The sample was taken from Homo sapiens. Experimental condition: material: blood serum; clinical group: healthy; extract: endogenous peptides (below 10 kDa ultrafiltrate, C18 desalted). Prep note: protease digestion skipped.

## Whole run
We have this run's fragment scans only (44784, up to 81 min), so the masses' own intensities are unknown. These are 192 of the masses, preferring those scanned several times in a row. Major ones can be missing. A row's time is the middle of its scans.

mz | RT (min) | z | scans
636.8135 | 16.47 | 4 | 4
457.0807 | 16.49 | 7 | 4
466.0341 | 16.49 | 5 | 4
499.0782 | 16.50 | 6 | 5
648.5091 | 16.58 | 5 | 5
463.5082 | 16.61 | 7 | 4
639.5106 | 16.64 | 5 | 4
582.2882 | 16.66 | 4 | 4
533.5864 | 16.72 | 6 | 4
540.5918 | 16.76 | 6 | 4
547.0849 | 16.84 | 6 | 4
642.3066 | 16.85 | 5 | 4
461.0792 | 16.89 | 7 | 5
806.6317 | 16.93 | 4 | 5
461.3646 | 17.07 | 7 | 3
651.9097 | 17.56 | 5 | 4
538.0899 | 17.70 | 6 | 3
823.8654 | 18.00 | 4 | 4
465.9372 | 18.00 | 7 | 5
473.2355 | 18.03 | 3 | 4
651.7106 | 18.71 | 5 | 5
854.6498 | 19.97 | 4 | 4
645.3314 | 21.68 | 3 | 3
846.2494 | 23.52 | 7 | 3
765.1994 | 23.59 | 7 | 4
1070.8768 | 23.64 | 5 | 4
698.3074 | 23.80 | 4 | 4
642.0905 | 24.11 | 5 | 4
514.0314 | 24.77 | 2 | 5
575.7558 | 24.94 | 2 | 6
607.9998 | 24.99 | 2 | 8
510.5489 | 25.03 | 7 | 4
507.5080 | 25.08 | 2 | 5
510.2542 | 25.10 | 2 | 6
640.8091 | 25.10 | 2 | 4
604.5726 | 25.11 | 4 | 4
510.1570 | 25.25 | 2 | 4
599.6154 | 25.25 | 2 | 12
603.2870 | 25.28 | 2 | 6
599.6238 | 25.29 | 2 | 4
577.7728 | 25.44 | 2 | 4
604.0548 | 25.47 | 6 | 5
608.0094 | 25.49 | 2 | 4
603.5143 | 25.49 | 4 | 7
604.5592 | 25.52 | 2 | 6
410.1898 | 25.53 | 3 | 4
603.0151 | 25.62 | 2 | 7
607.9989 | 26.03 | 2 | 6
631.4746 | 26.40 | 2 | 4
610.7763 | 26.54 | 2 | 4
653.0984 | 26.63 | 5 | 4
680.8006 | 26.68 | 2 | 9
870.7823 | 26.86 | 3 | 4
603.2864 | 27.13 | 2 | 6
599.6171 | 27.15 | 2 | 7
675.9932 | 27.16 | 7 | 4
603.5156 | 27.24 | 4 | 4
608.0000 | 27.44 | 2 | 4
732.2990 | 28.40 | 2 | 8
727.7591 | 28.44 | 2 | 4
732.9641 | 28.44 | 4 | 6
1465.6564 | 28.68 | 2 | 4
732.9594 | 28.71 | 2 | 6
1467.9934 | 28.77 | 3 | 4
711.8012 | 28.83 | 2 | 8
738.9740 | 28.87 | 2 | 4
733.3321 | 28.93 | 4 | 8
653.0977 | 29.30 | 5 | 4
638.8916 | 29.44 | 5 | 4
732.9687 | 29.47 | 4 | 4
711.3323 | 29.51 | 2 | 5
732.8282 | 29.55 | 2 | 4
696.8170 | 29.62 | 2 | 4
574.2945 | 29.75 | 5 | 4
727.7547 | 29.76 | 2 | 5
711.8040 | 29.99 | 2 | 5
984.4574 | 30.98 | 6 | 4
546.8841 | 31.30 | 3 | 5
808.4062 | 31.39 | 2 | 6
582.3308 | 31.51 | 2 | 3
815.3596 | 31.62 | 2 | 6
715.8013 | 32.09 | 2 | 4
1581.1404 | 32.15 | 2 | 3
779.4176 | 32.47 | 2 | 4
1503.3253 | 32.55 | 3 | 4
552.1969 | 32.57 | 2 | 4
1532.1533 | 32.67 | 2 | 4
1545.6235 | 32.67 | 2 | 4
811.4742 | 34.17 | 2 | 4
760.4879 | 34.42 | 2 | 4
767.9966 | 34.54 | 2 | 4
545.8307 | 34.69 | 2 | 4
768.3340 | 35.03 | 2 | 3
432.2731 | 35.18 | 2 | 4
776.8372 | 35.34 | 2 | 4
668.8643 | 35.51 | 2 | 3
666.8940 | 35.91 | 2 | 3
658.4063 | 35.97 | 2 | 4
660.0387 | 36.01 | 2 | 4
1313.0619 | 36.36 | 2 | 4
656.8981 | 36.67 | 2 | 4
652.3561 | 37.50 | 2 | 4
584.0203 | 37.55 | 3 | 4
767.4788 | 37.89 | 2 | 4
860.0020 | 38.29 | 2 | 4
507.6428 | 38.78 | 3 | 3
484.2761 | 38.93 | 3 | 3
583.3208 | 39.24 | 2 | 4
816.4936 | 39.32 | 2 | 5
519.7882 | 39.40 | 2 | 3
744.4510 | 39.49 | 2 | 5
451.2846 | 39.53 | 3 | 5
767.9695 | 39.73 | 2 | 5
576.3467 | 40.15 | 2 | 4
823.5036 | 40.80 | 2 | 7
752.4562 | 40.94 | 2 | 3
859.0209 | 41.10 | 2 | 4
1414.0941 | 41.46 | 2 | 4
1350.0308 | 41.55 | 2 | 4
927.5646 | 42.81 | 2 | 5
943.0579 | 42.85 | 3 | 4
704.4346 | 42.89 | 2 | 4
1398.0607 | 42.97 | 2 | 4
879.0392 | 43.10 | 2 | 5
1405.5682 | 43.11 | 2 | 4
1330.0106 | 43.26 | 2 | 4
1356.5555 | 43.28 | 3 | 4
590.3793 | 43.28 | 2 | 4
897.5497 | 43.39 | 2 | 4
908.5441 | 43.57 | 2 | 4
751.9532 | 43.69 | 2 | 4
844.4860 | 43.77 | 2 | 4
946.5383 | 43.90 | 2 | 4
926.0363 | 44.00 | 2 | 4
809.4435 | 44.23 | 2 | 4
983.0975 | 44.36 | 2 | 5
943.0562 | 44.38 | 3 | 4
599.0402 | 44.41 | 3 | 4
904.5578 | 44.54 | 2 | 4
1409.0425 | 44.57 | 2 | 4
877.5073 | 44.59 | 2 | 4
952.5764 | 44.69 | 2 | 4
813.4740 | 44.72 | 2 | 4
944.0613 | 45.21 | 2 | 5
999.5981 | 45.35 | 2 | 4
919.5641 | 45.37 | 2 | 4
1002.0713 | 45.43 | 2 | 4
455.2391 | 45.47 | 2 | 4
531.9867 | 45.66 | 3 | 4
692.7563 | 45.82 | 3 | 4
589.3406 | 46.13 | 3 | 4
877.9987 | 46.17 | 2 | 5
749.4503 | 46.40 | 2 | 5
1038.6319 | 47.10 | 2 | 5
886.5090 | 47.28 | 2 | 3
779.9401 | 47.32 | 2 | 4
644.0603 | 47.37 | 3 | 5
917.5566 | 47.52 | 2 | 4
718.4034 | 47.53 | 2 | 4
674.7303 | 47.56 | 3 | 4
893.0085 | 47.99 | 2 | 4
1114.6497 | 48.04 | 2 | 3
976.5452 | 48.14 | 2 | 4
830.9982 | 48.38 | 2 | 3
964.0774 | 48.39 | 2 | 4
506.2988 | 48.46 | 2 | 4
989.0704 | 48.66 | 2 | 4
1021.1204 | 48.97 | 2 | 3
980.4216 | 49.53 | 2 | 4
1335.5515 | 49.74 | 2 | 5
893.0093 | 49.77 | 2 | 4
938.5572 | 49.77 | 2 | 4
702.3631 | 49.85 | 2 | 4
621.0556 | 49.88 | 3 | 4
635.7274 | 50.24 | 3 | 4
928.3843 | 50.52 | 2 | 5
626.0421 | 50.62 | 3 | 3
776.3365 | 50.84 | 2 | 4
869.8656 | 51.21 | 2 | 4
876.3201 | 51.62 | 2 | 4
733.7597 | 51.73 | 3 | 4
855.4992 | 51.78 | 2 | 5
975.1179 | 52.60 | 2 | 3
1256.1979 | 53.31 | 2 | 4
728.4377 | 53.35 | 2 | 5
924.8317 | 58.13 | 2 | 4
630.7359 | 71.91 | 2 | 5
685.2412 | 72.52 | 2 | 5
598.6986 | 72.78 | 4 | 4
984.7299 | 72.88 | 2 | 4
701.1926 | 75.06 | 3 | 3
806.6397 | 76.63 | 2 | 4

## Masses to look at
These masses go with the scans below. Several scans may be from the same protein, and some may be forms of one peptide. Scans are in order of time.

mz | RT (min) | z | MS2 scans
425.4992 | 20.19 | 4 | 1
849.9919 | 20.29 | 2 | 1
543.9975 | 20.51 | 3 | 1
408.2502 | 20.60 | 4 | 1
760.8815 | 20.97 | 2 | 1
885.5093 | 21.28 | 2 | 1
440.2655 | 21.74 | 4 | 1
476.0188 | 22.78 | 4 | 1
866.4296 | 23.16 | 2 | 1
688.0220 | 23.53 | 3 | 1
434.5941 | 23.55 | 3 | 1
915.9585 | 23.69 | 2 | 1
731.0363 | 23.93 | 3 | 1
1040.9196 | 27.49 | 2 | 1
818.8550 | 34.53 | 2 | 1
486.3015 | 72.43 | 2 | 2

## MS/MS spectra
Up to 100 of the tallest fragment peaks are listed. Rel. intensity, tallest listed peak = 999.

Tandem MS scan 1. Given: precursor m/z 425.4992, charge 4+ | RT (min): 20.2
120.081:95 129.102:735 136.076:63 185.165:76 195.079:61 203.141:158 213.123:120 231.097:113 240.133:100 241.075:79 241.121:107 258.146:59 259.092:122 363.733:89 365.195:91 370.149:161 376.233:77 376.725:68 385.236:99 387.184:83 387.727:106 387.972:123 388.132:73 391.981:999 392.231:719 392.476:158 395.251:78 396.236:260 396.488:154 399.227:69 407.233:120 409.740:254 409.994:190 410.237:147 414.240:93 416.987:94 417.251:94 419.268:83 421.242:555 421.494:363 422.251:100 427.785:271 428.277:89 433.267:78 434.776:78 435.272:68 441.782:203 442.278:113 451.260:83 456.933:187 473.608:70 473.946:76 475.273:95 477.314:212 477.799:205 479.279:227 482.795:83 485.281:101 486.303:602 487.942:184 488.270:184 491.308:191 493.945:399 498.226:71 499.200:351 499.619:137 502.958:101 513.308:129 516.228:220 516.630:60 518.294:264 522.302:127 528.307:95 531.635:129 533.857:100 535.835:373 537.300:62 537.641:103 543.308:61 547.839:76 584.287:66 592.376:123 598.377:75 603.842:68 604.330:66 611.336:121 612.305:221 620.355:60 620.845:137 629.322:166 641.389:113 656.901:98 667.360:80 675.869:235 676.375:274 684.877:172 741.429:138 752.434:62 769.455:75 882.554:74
Fragment annotation: y2 +LA (203.141), y7++ (422.251), y8++ +K (486.303), y9++ +V (535.835), y10++ +L (592.376), y10+++ (395.251), y11++ +E (656.901), b2 +KE (258.146), b3 +E (387.184), b4 +E (516.228), b5 +L (629.322), b10++ (620.845), b10+++ (414.240), b11+++ +K (456.933), b12+++ +Q (499.619), y8-NH3++ (477.799), b2-H2O (240.133), b2-NH3 (241.121), b4-H2O (498.226), b4-NH3 (499.200), b11-NH3++ (676.375), prec-NH3++++ (421.242), int EEE (388.132), prec-NH3++++ isotope (421.494)
Assignment: KEEELVKVREKQLA (confidence 0.99)
Protein: Myosin-9 (MYH9, P35579)

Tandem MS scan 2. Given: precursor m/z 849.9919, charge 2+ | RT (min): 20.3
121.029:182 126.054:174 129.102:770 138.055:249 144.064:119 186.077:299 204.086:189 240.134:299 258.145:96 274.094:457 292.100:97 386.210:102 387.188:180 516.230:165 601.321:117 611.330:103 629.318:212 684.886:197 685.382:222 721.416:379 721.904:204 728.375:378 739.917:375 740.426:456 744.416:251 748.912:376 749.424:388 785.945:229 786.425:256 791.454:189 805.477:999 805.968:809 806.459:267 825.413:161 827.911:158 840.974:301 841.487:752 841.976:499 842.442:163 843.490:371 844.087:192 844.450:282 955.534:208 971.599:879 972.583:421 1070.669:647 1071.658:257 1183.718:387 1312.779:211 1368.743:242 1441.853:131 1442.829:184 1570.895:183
The same neutral mass as scan 1, at another charge and at about the same time. Recurring here: scan 1's b2, b3, b4 and b5.
Fragment annotation: y7 (843.490), y8 +K (971.599), y9 +V (1070.669), y11 +EL (1312.779), y12 +E (1441.853), y12++ (721.416), y13 +E (1570.895), y13++ (785.945), b2 +KE (258.145), b3 +E (387.188), b4 +E (516.230), b5 +L (629.318), b6 +V (728.375), b8 +KV (955.534), b11++ +REK (684.886), b12++ +Q (748.912), b13++ +L (805.477), b2-H2O (240.134), b12-H2O++ (739.917), b12-NH3++ (740.426), a5 (601.321), prec-H2O++ (840.974), prec-NH3++ (841.487), b11++ isotope (685.382)
Assignment: KEEELVKVREKQLA (confidence 0.99)
Protein: Myosin-9 (MYH9, P35579)

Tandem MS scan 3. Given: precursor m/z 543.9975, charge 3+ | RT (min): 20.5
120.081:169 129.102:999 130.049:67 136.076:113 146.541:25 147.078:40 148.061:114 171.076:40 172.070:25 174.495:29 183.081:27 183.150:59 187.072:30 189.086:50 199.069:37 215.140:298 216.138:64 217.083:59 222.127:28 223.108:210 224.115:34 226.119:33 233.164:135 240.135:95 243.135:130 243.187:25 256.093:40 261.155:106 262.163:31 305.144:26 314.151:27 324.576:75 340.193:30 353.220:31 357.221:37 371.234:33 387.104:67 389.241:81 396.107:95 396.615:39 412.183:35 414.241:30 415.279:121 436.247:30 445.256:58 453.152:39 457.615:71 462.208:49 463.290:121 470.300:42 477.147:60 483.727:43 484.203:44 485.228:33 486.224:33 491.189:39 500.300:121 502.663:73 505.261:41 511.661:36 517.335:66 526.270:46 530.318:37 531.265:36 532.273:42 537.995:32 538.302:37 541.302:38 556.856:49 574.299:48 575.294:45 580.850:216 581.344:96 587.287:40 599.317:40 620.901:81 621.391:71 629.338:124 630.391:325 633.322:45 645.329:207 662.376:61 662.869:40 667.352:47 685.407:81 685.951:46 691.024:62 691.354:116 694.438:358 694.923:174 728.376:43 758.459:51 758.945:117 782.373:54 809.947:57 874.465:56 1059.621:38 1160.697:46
Fragment annotation: y1 +E (148.061), y3 +KL (389.241), y4 +K (517.335), y7++ +AKL (415.279), y9++ +TE (530.318), y10 +T (1160.697), y10++ (580.850), y11++ +V (630.391), y12++ +K (694.438), y12+++ (463.290), y13++ +E (758.945), b2 +LE (243.135), b3 +K (371.234), b4 +V (470.300), y1-H2O (130.049), y4-NH3 (500.300), b3-H2O (353.220), a2 (215.140), prec-H2O+++ (537.995)
Assignment: LEKVTTEAKLKKLE (confidence 0.99)
Protein: Myosin-9 (MYH9, P35579)

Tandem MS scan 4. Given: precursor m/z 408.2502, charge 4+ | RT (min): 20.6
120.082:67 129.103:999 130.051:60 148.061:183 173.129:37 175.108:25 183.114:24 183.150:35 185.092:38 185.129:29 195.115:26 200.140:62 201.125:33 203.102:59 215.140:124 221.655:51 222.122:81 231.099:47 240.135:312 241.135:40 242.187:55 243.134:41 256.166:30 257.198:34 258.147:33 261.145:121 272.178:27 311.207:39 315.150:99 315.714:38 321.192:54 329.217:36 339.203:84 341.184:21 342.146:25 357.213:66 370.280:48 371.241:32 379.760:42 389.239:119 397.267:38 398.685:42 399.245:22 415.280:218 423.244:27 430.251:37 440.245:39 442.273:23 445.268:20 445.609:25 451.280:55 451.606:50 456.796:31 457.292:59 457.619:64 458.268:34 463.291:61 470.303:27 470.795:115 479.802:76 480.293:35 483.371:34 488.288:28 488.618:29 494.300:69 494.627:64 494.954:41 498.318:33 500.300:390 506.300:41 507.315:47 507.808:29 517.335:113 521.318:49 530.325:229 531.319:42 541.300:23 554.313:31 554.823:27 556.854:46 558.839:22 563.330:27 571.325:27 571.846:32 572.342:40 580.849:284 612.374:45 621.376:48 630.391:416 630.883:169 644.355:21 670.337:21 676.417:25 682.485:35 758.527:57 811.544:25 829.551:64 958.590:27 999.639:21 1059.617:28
Same neutral mass as scan 3, in a different charge state and at about the same time. The peaks in common include scan 3's y1, y3, y4, y7++, y9++, y10++, y11++ and y12+++.
Fragment annotation: y1 +E (148.061), y2 +L (261.145), y3 +K (389.239), y4 +K (517.335), y5++ +L (315.714), y6 +K (758.527), y6++ (379.760), y7 +A (829.551), y7++ (415.280), y8 +E (958.590), y8++ (479.802), y9++ +T (530.325), y10++ +T (580.849), y11++ +V (630.391), y12+++ +K (463.291), y13+++ +E (506.300), b2 +LE (243.134), b4 +KV (470.303), b11++ (621.376), b12+++ +K (457.292), y1-H2O (130.051), y4-NH3 (500.300), y6-NH3++ (371.241), y7-H2O (811.544), y8-H2O++ (470.795), y9-H2O++ (521.318), y10-H2O++ (571.846), y10-NH3++ (572.342), b5-NH3 (554.313), b11-H2O++ (612.374), b12-H2O++ (676.417), a2 (215.140), int VT-CO (173.129), int TT-CO (175.108), int VT-H2O (183.114), int TT-H2O (185.092), int AK (200.140), int VT (201.125), int TT (203.102), int TE (231.099), int EK-H2O (240.135), int KL (242.187), int KK (257.198), int EK (258.147), int KVT-H2O (311.207), int KVT (329.217), int EKV-H2O (339.203), int EKV (357.213), int KLK (370.280)
Assignment: LEKVTTEAKLKKLE (confidence 0.99)
Protein: Myosin-9 (MYH9, P35579)

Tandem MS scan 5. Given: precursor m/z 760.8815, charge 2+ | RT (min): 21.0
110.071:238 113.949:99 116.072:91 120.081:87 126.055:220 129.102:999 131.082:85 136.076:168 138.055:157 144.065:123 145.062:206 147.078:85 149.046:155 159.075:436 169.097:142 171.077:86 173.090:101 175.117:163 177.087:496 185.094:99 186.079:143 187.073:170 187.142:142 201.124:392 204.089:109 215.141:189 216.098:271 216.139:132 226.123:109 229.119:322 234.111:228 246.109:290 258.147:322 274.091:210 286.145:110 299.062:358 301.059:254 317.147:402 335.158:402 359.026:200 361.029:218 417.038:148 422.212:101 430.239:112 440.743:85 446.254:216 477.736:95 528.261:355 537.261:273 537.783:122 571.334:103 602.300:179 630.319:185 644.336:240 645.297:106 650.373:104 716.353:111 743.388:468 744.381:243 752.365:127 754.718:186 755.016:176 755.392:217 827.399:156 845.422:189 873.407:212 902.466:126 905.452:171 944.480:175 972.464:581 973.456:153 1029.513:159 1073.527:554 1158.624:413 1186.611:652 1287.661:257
Fragment annotation: y2 +SA (177.087), y3 +G (234.111), y4 +T (335.158), b2 +VE (229.119), b3 +G (286.145), b8 (873.407), b9 +V (972.464), b10 +T (1073.527), b10++ (537.261), b11 +I (1186.611), b12 +T (1287.661), b12++ (644.336), b14++ +GS (716.353), y2-H2O (159.075), y3-H2O (216.098), y4-H2O (317.147), y10-H2O (1029.513), b9-H2O++ (477.736), b10-H2O++ (528.261), a2 (201.124), a3 (258.147), a9 (944.480), a11 (1158.624), prec-NH3++ (752.365), int GS (145.062), int EG (187.073), int TI (215.141), int GST (246.109)
Assignment: VEGSTDRQVTITGSA (confidence 0.99)
Protein: Poly(rC)-binding protein 2 (PCBP2, Q15366)

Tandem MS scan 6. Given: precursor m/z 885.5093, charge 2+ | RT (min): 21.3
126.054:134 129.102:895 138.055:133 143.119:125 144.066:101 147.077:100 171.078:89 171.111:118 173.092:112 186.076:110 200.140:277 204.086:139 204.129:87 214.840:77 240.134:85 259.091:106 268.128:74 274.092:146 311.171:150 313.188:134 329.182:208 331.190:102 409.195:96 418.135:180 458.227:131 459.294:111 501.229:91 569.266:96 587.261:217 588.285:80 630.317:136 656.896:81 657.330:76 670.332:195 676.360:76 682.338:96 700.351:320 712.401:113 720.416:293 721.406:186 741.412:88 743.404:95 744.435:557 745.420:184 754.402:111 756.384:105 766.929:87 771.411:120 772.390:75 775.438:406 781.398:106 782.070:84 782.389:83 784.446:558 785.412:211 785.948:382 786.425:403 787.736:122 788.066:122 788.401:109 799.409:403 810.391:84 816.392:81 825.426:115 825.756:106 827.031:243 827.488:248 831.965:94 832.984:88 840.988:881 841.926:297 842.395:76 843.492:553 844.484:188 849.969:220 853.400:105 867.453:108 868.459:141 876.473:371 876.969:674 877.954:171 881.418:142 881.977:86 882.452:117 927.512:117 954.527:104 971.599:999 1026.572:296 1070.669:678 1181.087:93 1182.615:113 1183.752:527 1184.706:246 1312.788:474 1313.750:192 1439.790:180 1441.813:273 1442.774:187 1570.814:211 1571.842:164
Against scan 2, the neutral mass is about 71.03 Da heavier. Shared peaks include scan 2's y7, y8, y9, y11 and y13++. Shifted by that mass: scan 2's b2 to 329.182 (b3 here), b3 to 458.227 (b4 here), b4 to 587.261 (b5 here), b5 to 700.351 (b6 here), b6 to 799.409 (b7 here).
Fragment annotation: y4 (459.294), y6 +RE (744.435), y7 +V (843.492), y8 +K (971.599), y9 +V (1070.669), y10 +L (1183.752), y11 +E (1312.788), y11++ (656.896), y12 +E (1441.813), y13++ +E (785.948), b2 +AK (200.140), b3 +E (329.182), b4 +E (458.227), b5 +E (587.261), b6 +L (700.351), b7 +V (799.409), b8 +K (927.512), b9 +V (1026.572), b12++ +REK (720.416), b13++ +Q (784.446), b14++ +L (840.988), y3-H2O (313.188), b3-H2O (311.171), b5-H2O (569.266), b6-H2O (682.338), b7-H2O (781.398), b7-NH3 (782.389), b13-H2O++ (775.438), b14-H2O++ (831.965), int EE (259.091)
Assignment: AKEEELVKVREKQLA (confidence 0.99)
Protein: Myosin-9 (MYH9, P35579)

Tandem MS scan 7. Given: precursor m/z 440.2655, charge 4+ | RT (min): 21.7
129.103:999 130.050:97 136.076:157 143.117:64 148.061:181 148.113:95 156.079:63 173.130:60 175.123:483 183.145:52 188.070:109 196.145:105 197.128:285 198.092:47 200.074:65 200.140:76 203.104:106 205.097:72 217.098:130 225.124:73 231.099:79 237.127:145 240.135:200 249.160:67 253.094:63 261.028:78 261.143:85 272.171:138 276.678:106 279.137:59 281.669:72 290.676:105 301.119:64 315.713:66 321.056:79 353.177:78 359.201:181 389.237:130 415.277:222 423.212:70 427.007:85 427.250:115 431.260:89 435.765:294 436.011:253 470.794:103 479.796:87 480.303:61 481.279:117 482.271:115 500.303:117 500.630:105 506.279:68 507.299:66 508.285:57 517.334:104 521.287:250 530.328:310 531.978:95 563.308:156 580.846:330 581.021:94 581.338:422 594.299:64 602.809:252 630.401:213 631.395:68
Against scan 4, the neutral mass is about 128.06 Da heavier. The peaks in common include that scan's y2, y3, y4, y5++, y7++, y8++, y9++ and y10++.
Fragment annotation: y1 +E (148.061), y2 +L (261.143), y3 +K (389.237), y4 +K (517.334), y5++ +L (315.713), y7++ +AK (415.277), y8++ +E (479.796), y9++ +T (530.328), y10++ +T (580.846), y1-H2O (130.050), y4-NH3 (500.303), y8-H2O++ (470.794), b2-NH3 (225.124), b3-H2O (353.177), b4-H2O (481.279), b5-NH3 (581.338), b5-H2O++ (290.676), prec-H2O++++ (435.765), prec-NH3++++ (436.011)
Assignment: QLEKVTTEAKLKKLE (confidence 0.99)
Protein: Myosin-9 (MYH9, P35579)

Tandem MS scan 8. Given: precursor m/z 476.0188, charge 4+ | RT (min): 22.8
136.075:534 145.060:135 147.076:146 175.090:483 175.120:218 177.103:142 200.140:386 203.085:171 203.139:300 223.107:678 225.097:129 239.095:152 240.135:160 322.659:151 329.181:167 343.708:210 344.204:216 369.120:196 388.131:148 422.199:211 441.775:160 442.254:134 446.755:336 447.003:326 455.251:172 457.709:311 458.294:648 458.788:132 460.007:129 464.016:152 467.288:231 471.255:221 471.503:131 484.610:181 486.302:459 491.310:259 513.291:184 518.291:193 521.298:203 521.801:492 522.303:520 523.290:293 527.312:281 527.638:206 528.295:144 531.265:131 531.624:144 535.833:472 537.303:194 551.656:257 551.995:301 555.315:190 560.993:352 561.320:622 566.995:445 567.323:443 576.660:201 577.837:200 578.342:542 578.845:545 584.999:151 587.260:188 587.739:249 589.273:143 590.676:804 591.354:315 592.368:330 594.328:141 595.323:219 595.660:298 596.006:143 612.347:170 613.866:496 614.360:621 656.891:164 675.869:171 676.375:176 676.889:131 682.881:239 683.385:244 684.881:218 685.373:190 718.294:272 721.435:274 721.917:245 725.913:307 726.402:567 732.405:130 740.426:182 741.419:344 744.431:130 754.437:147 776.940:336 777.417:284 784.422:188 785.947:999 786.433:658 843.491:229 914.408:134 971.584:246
Compared with scan 6, this peptide measures about 131.04 Da heavier. Shared peaks include scan 6's y6, y7, y8 and y11++. Shifted by that mass, divided by the ion's charge: scan 6's b4 to 589.273 (b5 here), b5 to 718.294 (b6 here), b12++ to 785.947 (b13++ here).
Fragment annotation: y2 +LA (203.139), y6 (744.431), y7 +V (843.491), y8 +K (971.584), y8++ (486.302), y9++ +V (535.833), y11++ +EL (656.891), y12++ +E (721.435), y14+++ +KE (566.995), y15+++ +A (590.676), b2 +MA (203.085), b5 +KEE (589.273), b6 +E (718.294), b13++ (785.947), b13-H2O++ (776.940), b13-NH3++ (777.417), a2 (175.090), int AKE (329.181), int EEE (388.131)
Assignment: MAKEEELVKVREKQLA (confidence 0.99)
Protein: Myosin-9 (MYH9, P35579)

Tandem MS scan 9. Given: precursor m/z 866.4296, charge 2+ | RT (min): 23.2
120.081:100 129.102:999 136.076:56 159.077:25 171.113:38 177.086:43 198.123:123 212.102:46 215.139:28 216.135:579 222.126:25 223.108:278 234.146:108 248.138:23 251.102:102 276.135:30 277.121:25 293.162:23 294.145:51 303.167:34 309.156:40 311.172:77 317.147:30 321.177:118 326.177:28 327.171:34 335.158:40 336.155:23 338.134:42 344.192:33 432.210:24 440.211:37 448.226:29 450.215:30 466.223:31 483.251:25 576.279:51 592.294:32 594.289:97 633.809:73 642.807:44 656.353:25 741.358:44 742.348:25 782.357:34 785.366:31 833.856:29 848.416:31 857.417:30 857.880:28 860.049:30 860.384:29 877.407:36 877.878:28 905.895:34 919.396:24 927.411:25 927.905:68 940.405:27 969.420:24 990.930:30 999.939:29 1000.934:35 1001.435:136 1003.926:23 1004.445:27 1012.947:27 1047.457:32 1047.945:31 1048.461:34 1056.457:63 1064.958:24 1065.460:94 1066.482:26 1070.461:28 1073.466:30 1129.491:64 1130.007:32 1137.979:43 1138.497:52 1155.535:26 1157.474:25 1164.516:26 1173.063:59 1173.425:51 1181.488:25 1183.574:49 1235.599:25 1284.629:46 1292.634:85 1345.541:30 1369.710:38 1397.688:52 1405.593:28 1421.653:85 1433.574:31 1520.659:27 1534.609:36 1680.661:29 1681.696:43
Compared with scan 5, the neutral mass is about 211.10 Da heavier. Shared peaks include that scan's y2 and y4. Moved by the same mass, divided by the ion's charge: scan 5's b2 to 440.211 (b4 here), b9 to 1183.574 (b11 here), b10 to 1284.629 (b12 here), b10++ to 642.807 (b12++ here), b11 to 1397.688 (b13 here).
Fragment annotation: y2 +SA (177.086), y4 +TG (335.158), y12 (1235.599), y13 +G (1292.634), b2 +NP (212.102), b3 +V (311.172), b4 +E (440.211), b11 (1183.574), b11++ (592.294), b12 +T (1284.629), b12++ (642.807), b13 +I (1397.688), y2-H2O (159.077), y4-H2O (317.147), b3-H2O (293.162), b3-NH3 (294.145), b10-H2O (1066.482), b12-H2O++ (633.809), b14-NH3++ (741.358), a13 (1369.710), prec-H2O++ (857.417)
Assignment: NPVEGSTDRQVTITGSA (confidence 0.90)
Protein: Poly(rC)-binding protein 2 (PCBP2, Q15366)
Probable co-eluting peptide: SYSKQFTSSTSYNRGDSTFESKS (3+, m/z 865.39): y2 (234.146), b2 (251.102), y3 (321.177), b3 (338.134), y4 (450.215), b5 (594.289), y7 (785.366)

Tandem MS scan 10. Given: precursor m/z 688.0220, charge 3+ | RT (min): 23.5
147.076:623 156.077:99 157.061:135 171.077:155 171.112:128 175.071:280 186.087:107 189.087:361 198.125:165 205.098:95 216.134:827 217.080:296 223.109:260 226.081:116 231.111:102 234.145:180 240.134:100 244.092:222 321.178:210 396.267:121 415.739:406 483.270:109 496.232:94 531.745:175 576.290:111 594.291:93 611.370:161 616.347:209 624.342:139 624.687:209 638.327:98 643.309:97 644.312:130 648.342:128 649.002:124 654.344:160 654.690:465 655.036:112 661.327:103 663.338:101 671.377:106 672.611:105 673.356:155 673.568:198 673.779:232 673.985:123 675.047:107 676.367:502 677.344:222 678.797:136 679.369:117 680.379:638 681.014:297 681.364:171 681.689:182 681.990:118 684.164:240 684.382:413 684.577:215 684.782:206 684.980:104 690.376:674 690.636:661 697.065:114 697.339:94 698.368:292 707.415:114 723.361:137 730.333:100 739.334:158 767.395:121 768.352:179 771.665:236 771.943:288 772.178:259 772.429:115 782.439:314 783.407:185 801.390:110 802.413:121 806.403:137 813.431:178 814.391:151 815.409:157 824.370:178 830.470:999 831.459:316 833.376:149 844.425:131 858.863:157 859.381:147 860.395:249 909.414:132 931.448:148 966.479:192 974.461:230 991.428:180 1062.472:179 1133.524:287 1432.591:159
Fragment annotation: y8 (830.470), y8++ (415.739), b2 +SE (217.080), b8 (860.395), b9 +M (991.428), b9++ (496.232), b10 +A (1062.472), b10++ (531.745), b11 +A (1133.524), y8-NH3 (813.431), a2 (189.087)
Assignment: SELTKDDAMAAVPAKVSKNS (confidence 0.90)
Protein: Protein diaphanous homolog 1 (DIAPH1, O60610)

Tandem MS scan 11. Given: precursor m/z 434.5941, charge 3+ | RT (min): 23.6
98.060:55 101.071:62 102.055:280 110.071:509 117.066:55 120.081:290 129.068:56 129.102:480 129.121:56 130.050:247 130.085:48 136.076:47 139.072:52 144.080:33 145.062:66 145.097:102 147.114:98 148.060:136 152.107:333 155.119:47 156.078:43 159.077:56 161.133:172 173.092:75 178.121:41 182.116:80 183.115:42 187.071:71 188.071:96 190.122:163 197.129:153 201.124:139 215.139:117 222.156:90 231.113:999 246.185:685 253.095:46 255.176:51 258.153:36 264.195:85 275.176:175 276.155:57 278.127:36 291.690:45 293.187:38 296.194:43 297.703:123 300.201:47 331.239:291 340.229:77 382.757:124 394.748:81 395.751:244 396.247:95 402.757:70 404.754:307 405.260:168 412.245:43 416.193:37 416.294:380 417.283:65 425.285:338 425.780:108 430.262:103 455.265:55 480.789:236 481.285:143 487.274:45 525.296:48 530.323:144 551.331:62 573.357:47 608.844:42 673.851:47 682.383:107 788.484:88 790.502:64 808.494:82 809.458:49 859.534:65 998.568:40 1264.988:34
Fragment annotation: y1 +K (147.114), y2 +E (276.155), y5 +AII (573.357), y7 +SK (788.484), y7++ (394.748), y8 +A (859.534), y8++ (430.262), y9++ +T (480.789), y10++ +V (530.323), y1-H2O (129.102), y1-NH3 (130.085), a1 (102.055), a2 (215.139)
Assignment: ELVTASKAIIEK (confidence 0.90)
Protein: Alpha-adducin (ADD1, P35611)

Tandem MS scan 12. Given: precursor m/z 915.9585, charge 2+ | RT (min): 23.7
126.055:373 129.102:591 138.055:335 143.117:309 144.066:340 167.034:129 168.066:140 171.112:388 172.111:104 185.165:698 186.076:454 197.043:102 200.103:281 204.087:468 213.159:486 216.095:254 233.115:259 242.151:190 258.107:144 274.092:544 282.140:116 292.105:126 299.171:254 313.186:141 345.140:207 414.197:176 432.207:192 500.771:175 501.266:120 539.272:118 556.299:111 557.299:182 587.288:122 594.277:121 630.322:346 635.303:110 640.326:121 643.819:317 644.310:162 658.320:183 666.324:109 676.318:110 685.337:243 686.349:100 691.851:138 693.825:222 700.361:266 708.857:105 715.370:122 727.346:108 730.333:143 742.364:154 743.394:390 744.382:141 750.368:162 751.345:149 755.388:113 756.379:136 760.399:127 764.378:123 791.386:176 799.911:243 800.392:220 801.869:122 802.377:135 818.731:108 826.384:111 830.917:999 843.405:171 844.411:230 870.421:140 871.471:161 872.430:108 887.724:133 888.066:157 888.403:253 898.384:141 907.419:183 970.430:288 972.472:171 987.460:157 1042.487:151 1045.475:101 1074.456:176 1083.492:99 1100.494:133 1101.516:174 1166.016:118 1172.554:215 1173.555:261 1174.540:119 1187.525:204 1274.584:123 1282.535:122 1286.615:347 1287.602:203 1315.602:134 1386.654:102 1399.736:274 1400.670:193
Fragment annotation: y2 +VD (233.115), y4 +QA (432.207), y11 (1173.555), y11++ (587.288), b2 +LV (213.159), b5 +SQE (557.299), b7 +TG (715.370), b8 +E (844.411), b12 (1286.615), b12++ (643.819), b13 +I (1399.736), b13++ (700.361), b14++ +Q (764.378), b15++ +A (799.911), y4-H2O (414.197), y13-NH3 (1386.654), y13-NH3++ (693.825), b5-H2O (539.272), b6-H2O (640.326), b8-H2O (826.384), b12-NH3++ (635.303), b13-NH3++ (691.851), b14-H2O++ (755.388), b15-NH3++ (791.386), a2 (185.165), int ANI (299.171), int SQE (345.140)
Assignment: LVSQETGEKEANIQAVD (confidence 0.99)
Protein: STE20-like serine/threonine-protein kinase (SLK, Q9H2G2)

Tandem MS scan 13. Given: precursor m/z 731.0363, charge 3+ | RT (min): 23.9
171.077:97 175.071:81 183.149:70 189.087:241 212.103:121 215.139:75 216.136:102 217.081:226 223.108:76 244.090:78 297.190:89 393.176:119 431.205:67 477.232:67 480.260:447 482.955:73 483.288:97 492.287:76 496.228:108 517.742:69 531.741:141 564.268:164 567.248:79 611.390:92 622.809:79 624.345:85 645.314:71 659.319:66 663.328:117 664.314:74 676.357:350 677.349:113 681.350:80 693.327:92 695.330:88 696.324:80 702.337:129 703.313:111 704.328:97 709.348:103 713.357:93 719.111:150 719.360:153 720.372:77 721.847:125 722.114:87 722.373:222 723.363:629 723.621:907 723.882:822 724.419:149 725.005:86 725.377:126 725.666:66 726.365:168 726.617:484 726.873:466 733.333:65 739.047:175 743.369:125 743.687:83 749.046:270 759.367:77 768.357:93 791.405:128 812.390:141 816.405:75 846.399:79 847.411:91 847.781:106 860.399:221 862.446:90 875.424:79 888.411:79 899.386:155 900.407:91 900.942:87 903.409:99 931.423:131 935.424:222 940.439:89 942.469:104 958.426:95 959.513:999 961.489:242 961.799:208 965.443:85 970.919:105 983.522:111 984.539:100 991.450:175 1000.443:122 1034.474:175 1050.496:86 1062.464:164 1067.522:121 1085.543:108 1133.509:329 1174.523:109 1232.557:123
Compared with scan 10, the neutral mass is about 129.04 Da heavier. Recurring here: that scan's b2, b8, b9, b9++, b10, b10++ and b11. Moved by the same mass, divided by the ion's charge: that scan's y8 to 959.513 (y9 here), y8++ to 480.260 (y9++ here).
Fragment annotation: y4 (477.232), y5 +S (564.268), y6 +V (663.328), y8 +AK (862.446), y9 +P (959.513), y9++ (480.260), b2 +SE (217.081), b4 +LT (431.205), b8 (860.399), b9 +M (991.450), b9++ (496.228), b10 +A (1062.464), b10++ (531.741), b11 +A (1133.509), y6-H2O (645.314), a2 (189.087), a10 (1034.474), int PAK (297.190), int PAKVS (483.288), int PAKVSK (611.390)
Assignment: SELTKDDAMAAVPAKVSKNSE (confidence 0.99)
Protein: Protein diaphanous homolog 1 (DIAPH1, O60610)

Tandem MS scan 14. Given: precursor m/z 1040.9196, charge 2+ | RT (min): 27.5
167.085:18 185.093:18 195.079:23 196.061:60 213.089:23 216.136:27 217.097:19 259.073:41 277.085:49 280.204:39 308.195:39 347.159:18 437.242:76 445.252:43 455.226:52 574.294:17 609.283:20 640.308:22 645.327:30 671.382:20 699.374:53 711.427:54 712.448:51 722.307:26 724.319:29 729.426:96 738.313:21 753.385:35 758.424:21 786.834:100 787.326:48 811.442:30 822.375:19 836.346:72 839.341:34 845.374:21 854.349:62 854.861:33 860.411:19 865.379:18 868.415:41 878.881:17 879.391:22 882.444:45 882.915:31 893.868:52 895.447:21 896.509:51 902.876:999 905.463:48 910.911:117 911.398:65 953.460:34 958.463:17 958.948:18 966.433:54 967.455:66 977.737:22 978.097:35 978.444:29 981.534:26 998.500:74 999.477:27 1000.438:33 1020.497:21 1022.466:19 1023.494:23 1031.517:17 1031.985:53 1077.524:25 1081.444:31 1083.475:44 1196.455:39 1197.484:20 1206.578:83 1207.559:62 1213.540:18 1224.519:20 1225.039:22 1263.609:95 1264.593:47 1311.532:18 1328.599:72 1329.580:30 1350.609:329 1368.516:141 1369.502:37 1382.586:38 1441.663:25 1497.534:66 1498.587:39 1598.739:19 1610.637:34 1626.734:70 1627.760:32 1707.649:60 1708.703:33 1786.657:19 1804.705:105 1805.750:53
Fragment annotation: y7 (865.379), y9 +DT (1081.444), y10 +D (1196.455), y12 +GD (1368.516), y14 +LE (1610.637), y15++ +P (854.349), y16++ +P (902.876), b2 +EM[+15.9949] (277.085), y16-H2O++ (893.868), b2-H2O (259.073), int PPL (308.195), int PPLEGD (609.283)
Assignment: EM[+15.9949]PPLEGDDDTSRMEEVD (confidence 0.90)
Protein: Heat shock protein HSP 90-alpha (HSP90AA1, P07900)

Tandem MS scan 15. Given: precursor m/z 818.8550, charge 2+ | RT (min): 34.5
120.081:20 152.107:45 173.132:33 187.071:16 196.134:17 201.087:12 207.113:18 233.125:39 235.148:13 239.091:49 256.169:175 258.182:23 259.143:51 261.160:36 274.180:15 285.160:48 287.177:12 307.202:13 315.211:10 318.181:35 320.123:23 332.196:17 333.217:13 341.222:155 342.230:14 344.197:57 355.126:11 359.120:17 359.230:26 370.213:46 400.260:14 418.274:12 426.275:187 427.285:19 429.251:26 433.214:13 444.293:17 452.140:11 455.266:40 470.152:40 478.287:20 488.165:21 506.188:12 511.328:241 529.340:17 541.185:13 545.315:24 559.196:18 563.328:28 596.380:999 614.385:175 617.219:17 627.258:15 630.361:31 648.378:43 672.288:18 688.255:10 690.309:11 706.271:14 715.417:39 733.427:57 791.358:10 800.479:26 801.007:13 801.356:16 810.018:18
Fragment annotation: none made
Assignment: no confident match

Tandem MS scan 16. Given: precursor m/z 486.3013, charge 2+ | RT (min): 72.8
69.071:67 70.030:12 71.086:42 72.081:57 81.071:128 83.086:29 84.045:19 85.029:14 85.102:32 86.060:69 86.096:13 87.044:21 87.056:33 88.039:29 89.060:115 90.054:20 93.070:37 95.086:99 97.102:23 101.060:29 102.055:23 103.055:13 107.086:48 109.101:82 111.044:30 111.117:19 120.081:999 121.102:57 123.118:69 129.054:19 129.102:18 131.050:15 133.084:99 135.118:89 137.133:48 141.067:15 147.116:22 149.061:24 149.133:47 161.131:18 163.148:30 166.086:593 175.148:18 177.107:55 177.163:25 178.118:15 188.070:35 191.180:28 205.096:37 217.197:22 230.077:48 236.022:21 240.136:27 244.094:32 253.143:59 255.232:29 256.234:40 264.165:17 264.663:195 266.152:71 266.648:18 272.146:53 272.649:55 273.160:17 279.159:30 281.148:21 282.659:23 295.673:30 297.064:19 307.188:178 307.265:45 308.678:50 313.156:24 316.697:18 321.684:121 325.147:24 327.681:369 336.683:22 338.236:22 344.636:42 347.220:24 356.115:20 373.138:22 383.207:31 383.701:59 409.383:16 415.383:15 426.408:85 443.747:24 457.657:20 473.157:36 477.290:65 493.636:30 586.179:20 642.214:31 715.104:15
Fragment annotation: none made
Assignment: no confident match

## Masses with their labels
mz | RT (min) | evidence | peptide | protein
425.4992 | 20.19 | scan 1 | KEEELVKVREKQLA | MYH9
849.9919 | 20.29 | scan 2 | KEEELVKVREKQLA | MYH9
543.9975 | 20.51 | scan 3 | LEKVTTEAKLKKLE | MYH9
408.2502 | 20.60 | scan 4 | LEKVTTEAKLKKLE | MYH9
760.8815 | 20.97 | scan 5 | VEGSTDRQVTITGSA | PCBP2
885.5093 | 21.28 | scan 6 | AKEEELVKVREKQLA | MYH9
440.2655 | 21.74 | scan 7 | QLEKVTTEAKLKKLE | MYH9
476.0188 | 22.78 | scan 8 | MAKEEELVKVREKQLA | MYH9
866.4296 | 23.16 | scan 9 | NPVEGSTDRQVTITGSA | PCBP2
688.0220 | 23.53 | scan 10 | SELTKDDAMAAVPAKVSKNS | DIAPH1
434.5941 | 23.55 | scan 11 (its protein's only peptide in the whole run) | ELVTASKAIIEK | ADD1 (rests on one peptide)
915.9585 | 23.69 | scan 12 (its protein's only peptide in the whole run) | LVSQETGEKEANIQAVD | SLK (rests on one peptide)
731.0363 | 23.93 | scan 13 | SELTKDDAMAAVPAKVSKNSE | DIAPH1
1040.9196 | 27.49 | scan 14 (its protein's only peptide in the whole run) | EM[+15.9949]PPLEGDDDTSRMEEVD | HSP90AA1 (rests on one peptide)
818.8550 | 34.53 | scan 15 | unassigned | -
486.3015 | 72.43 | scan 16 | unassigned | -

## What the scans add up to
- Scans 1, 2, 3, 4, 6, 7 and 8: 5 peptides of Myosin-9 (MYH9, P35579). These scans cover residues 848-863 and 963-977 of its 1960 residues.
- Scans 5 and 9: 2 peptides of Poly(rC)-binding protein 2 (PCBP2, Q15366). These scans cover residues 325-341 of its 365 residues.
- Scans 10 and 13: 2 peptides of Protein diaphanous homolog 1 (DIAPH1, O60610). These scans cover residues 1235-1255 of its 1272 residues.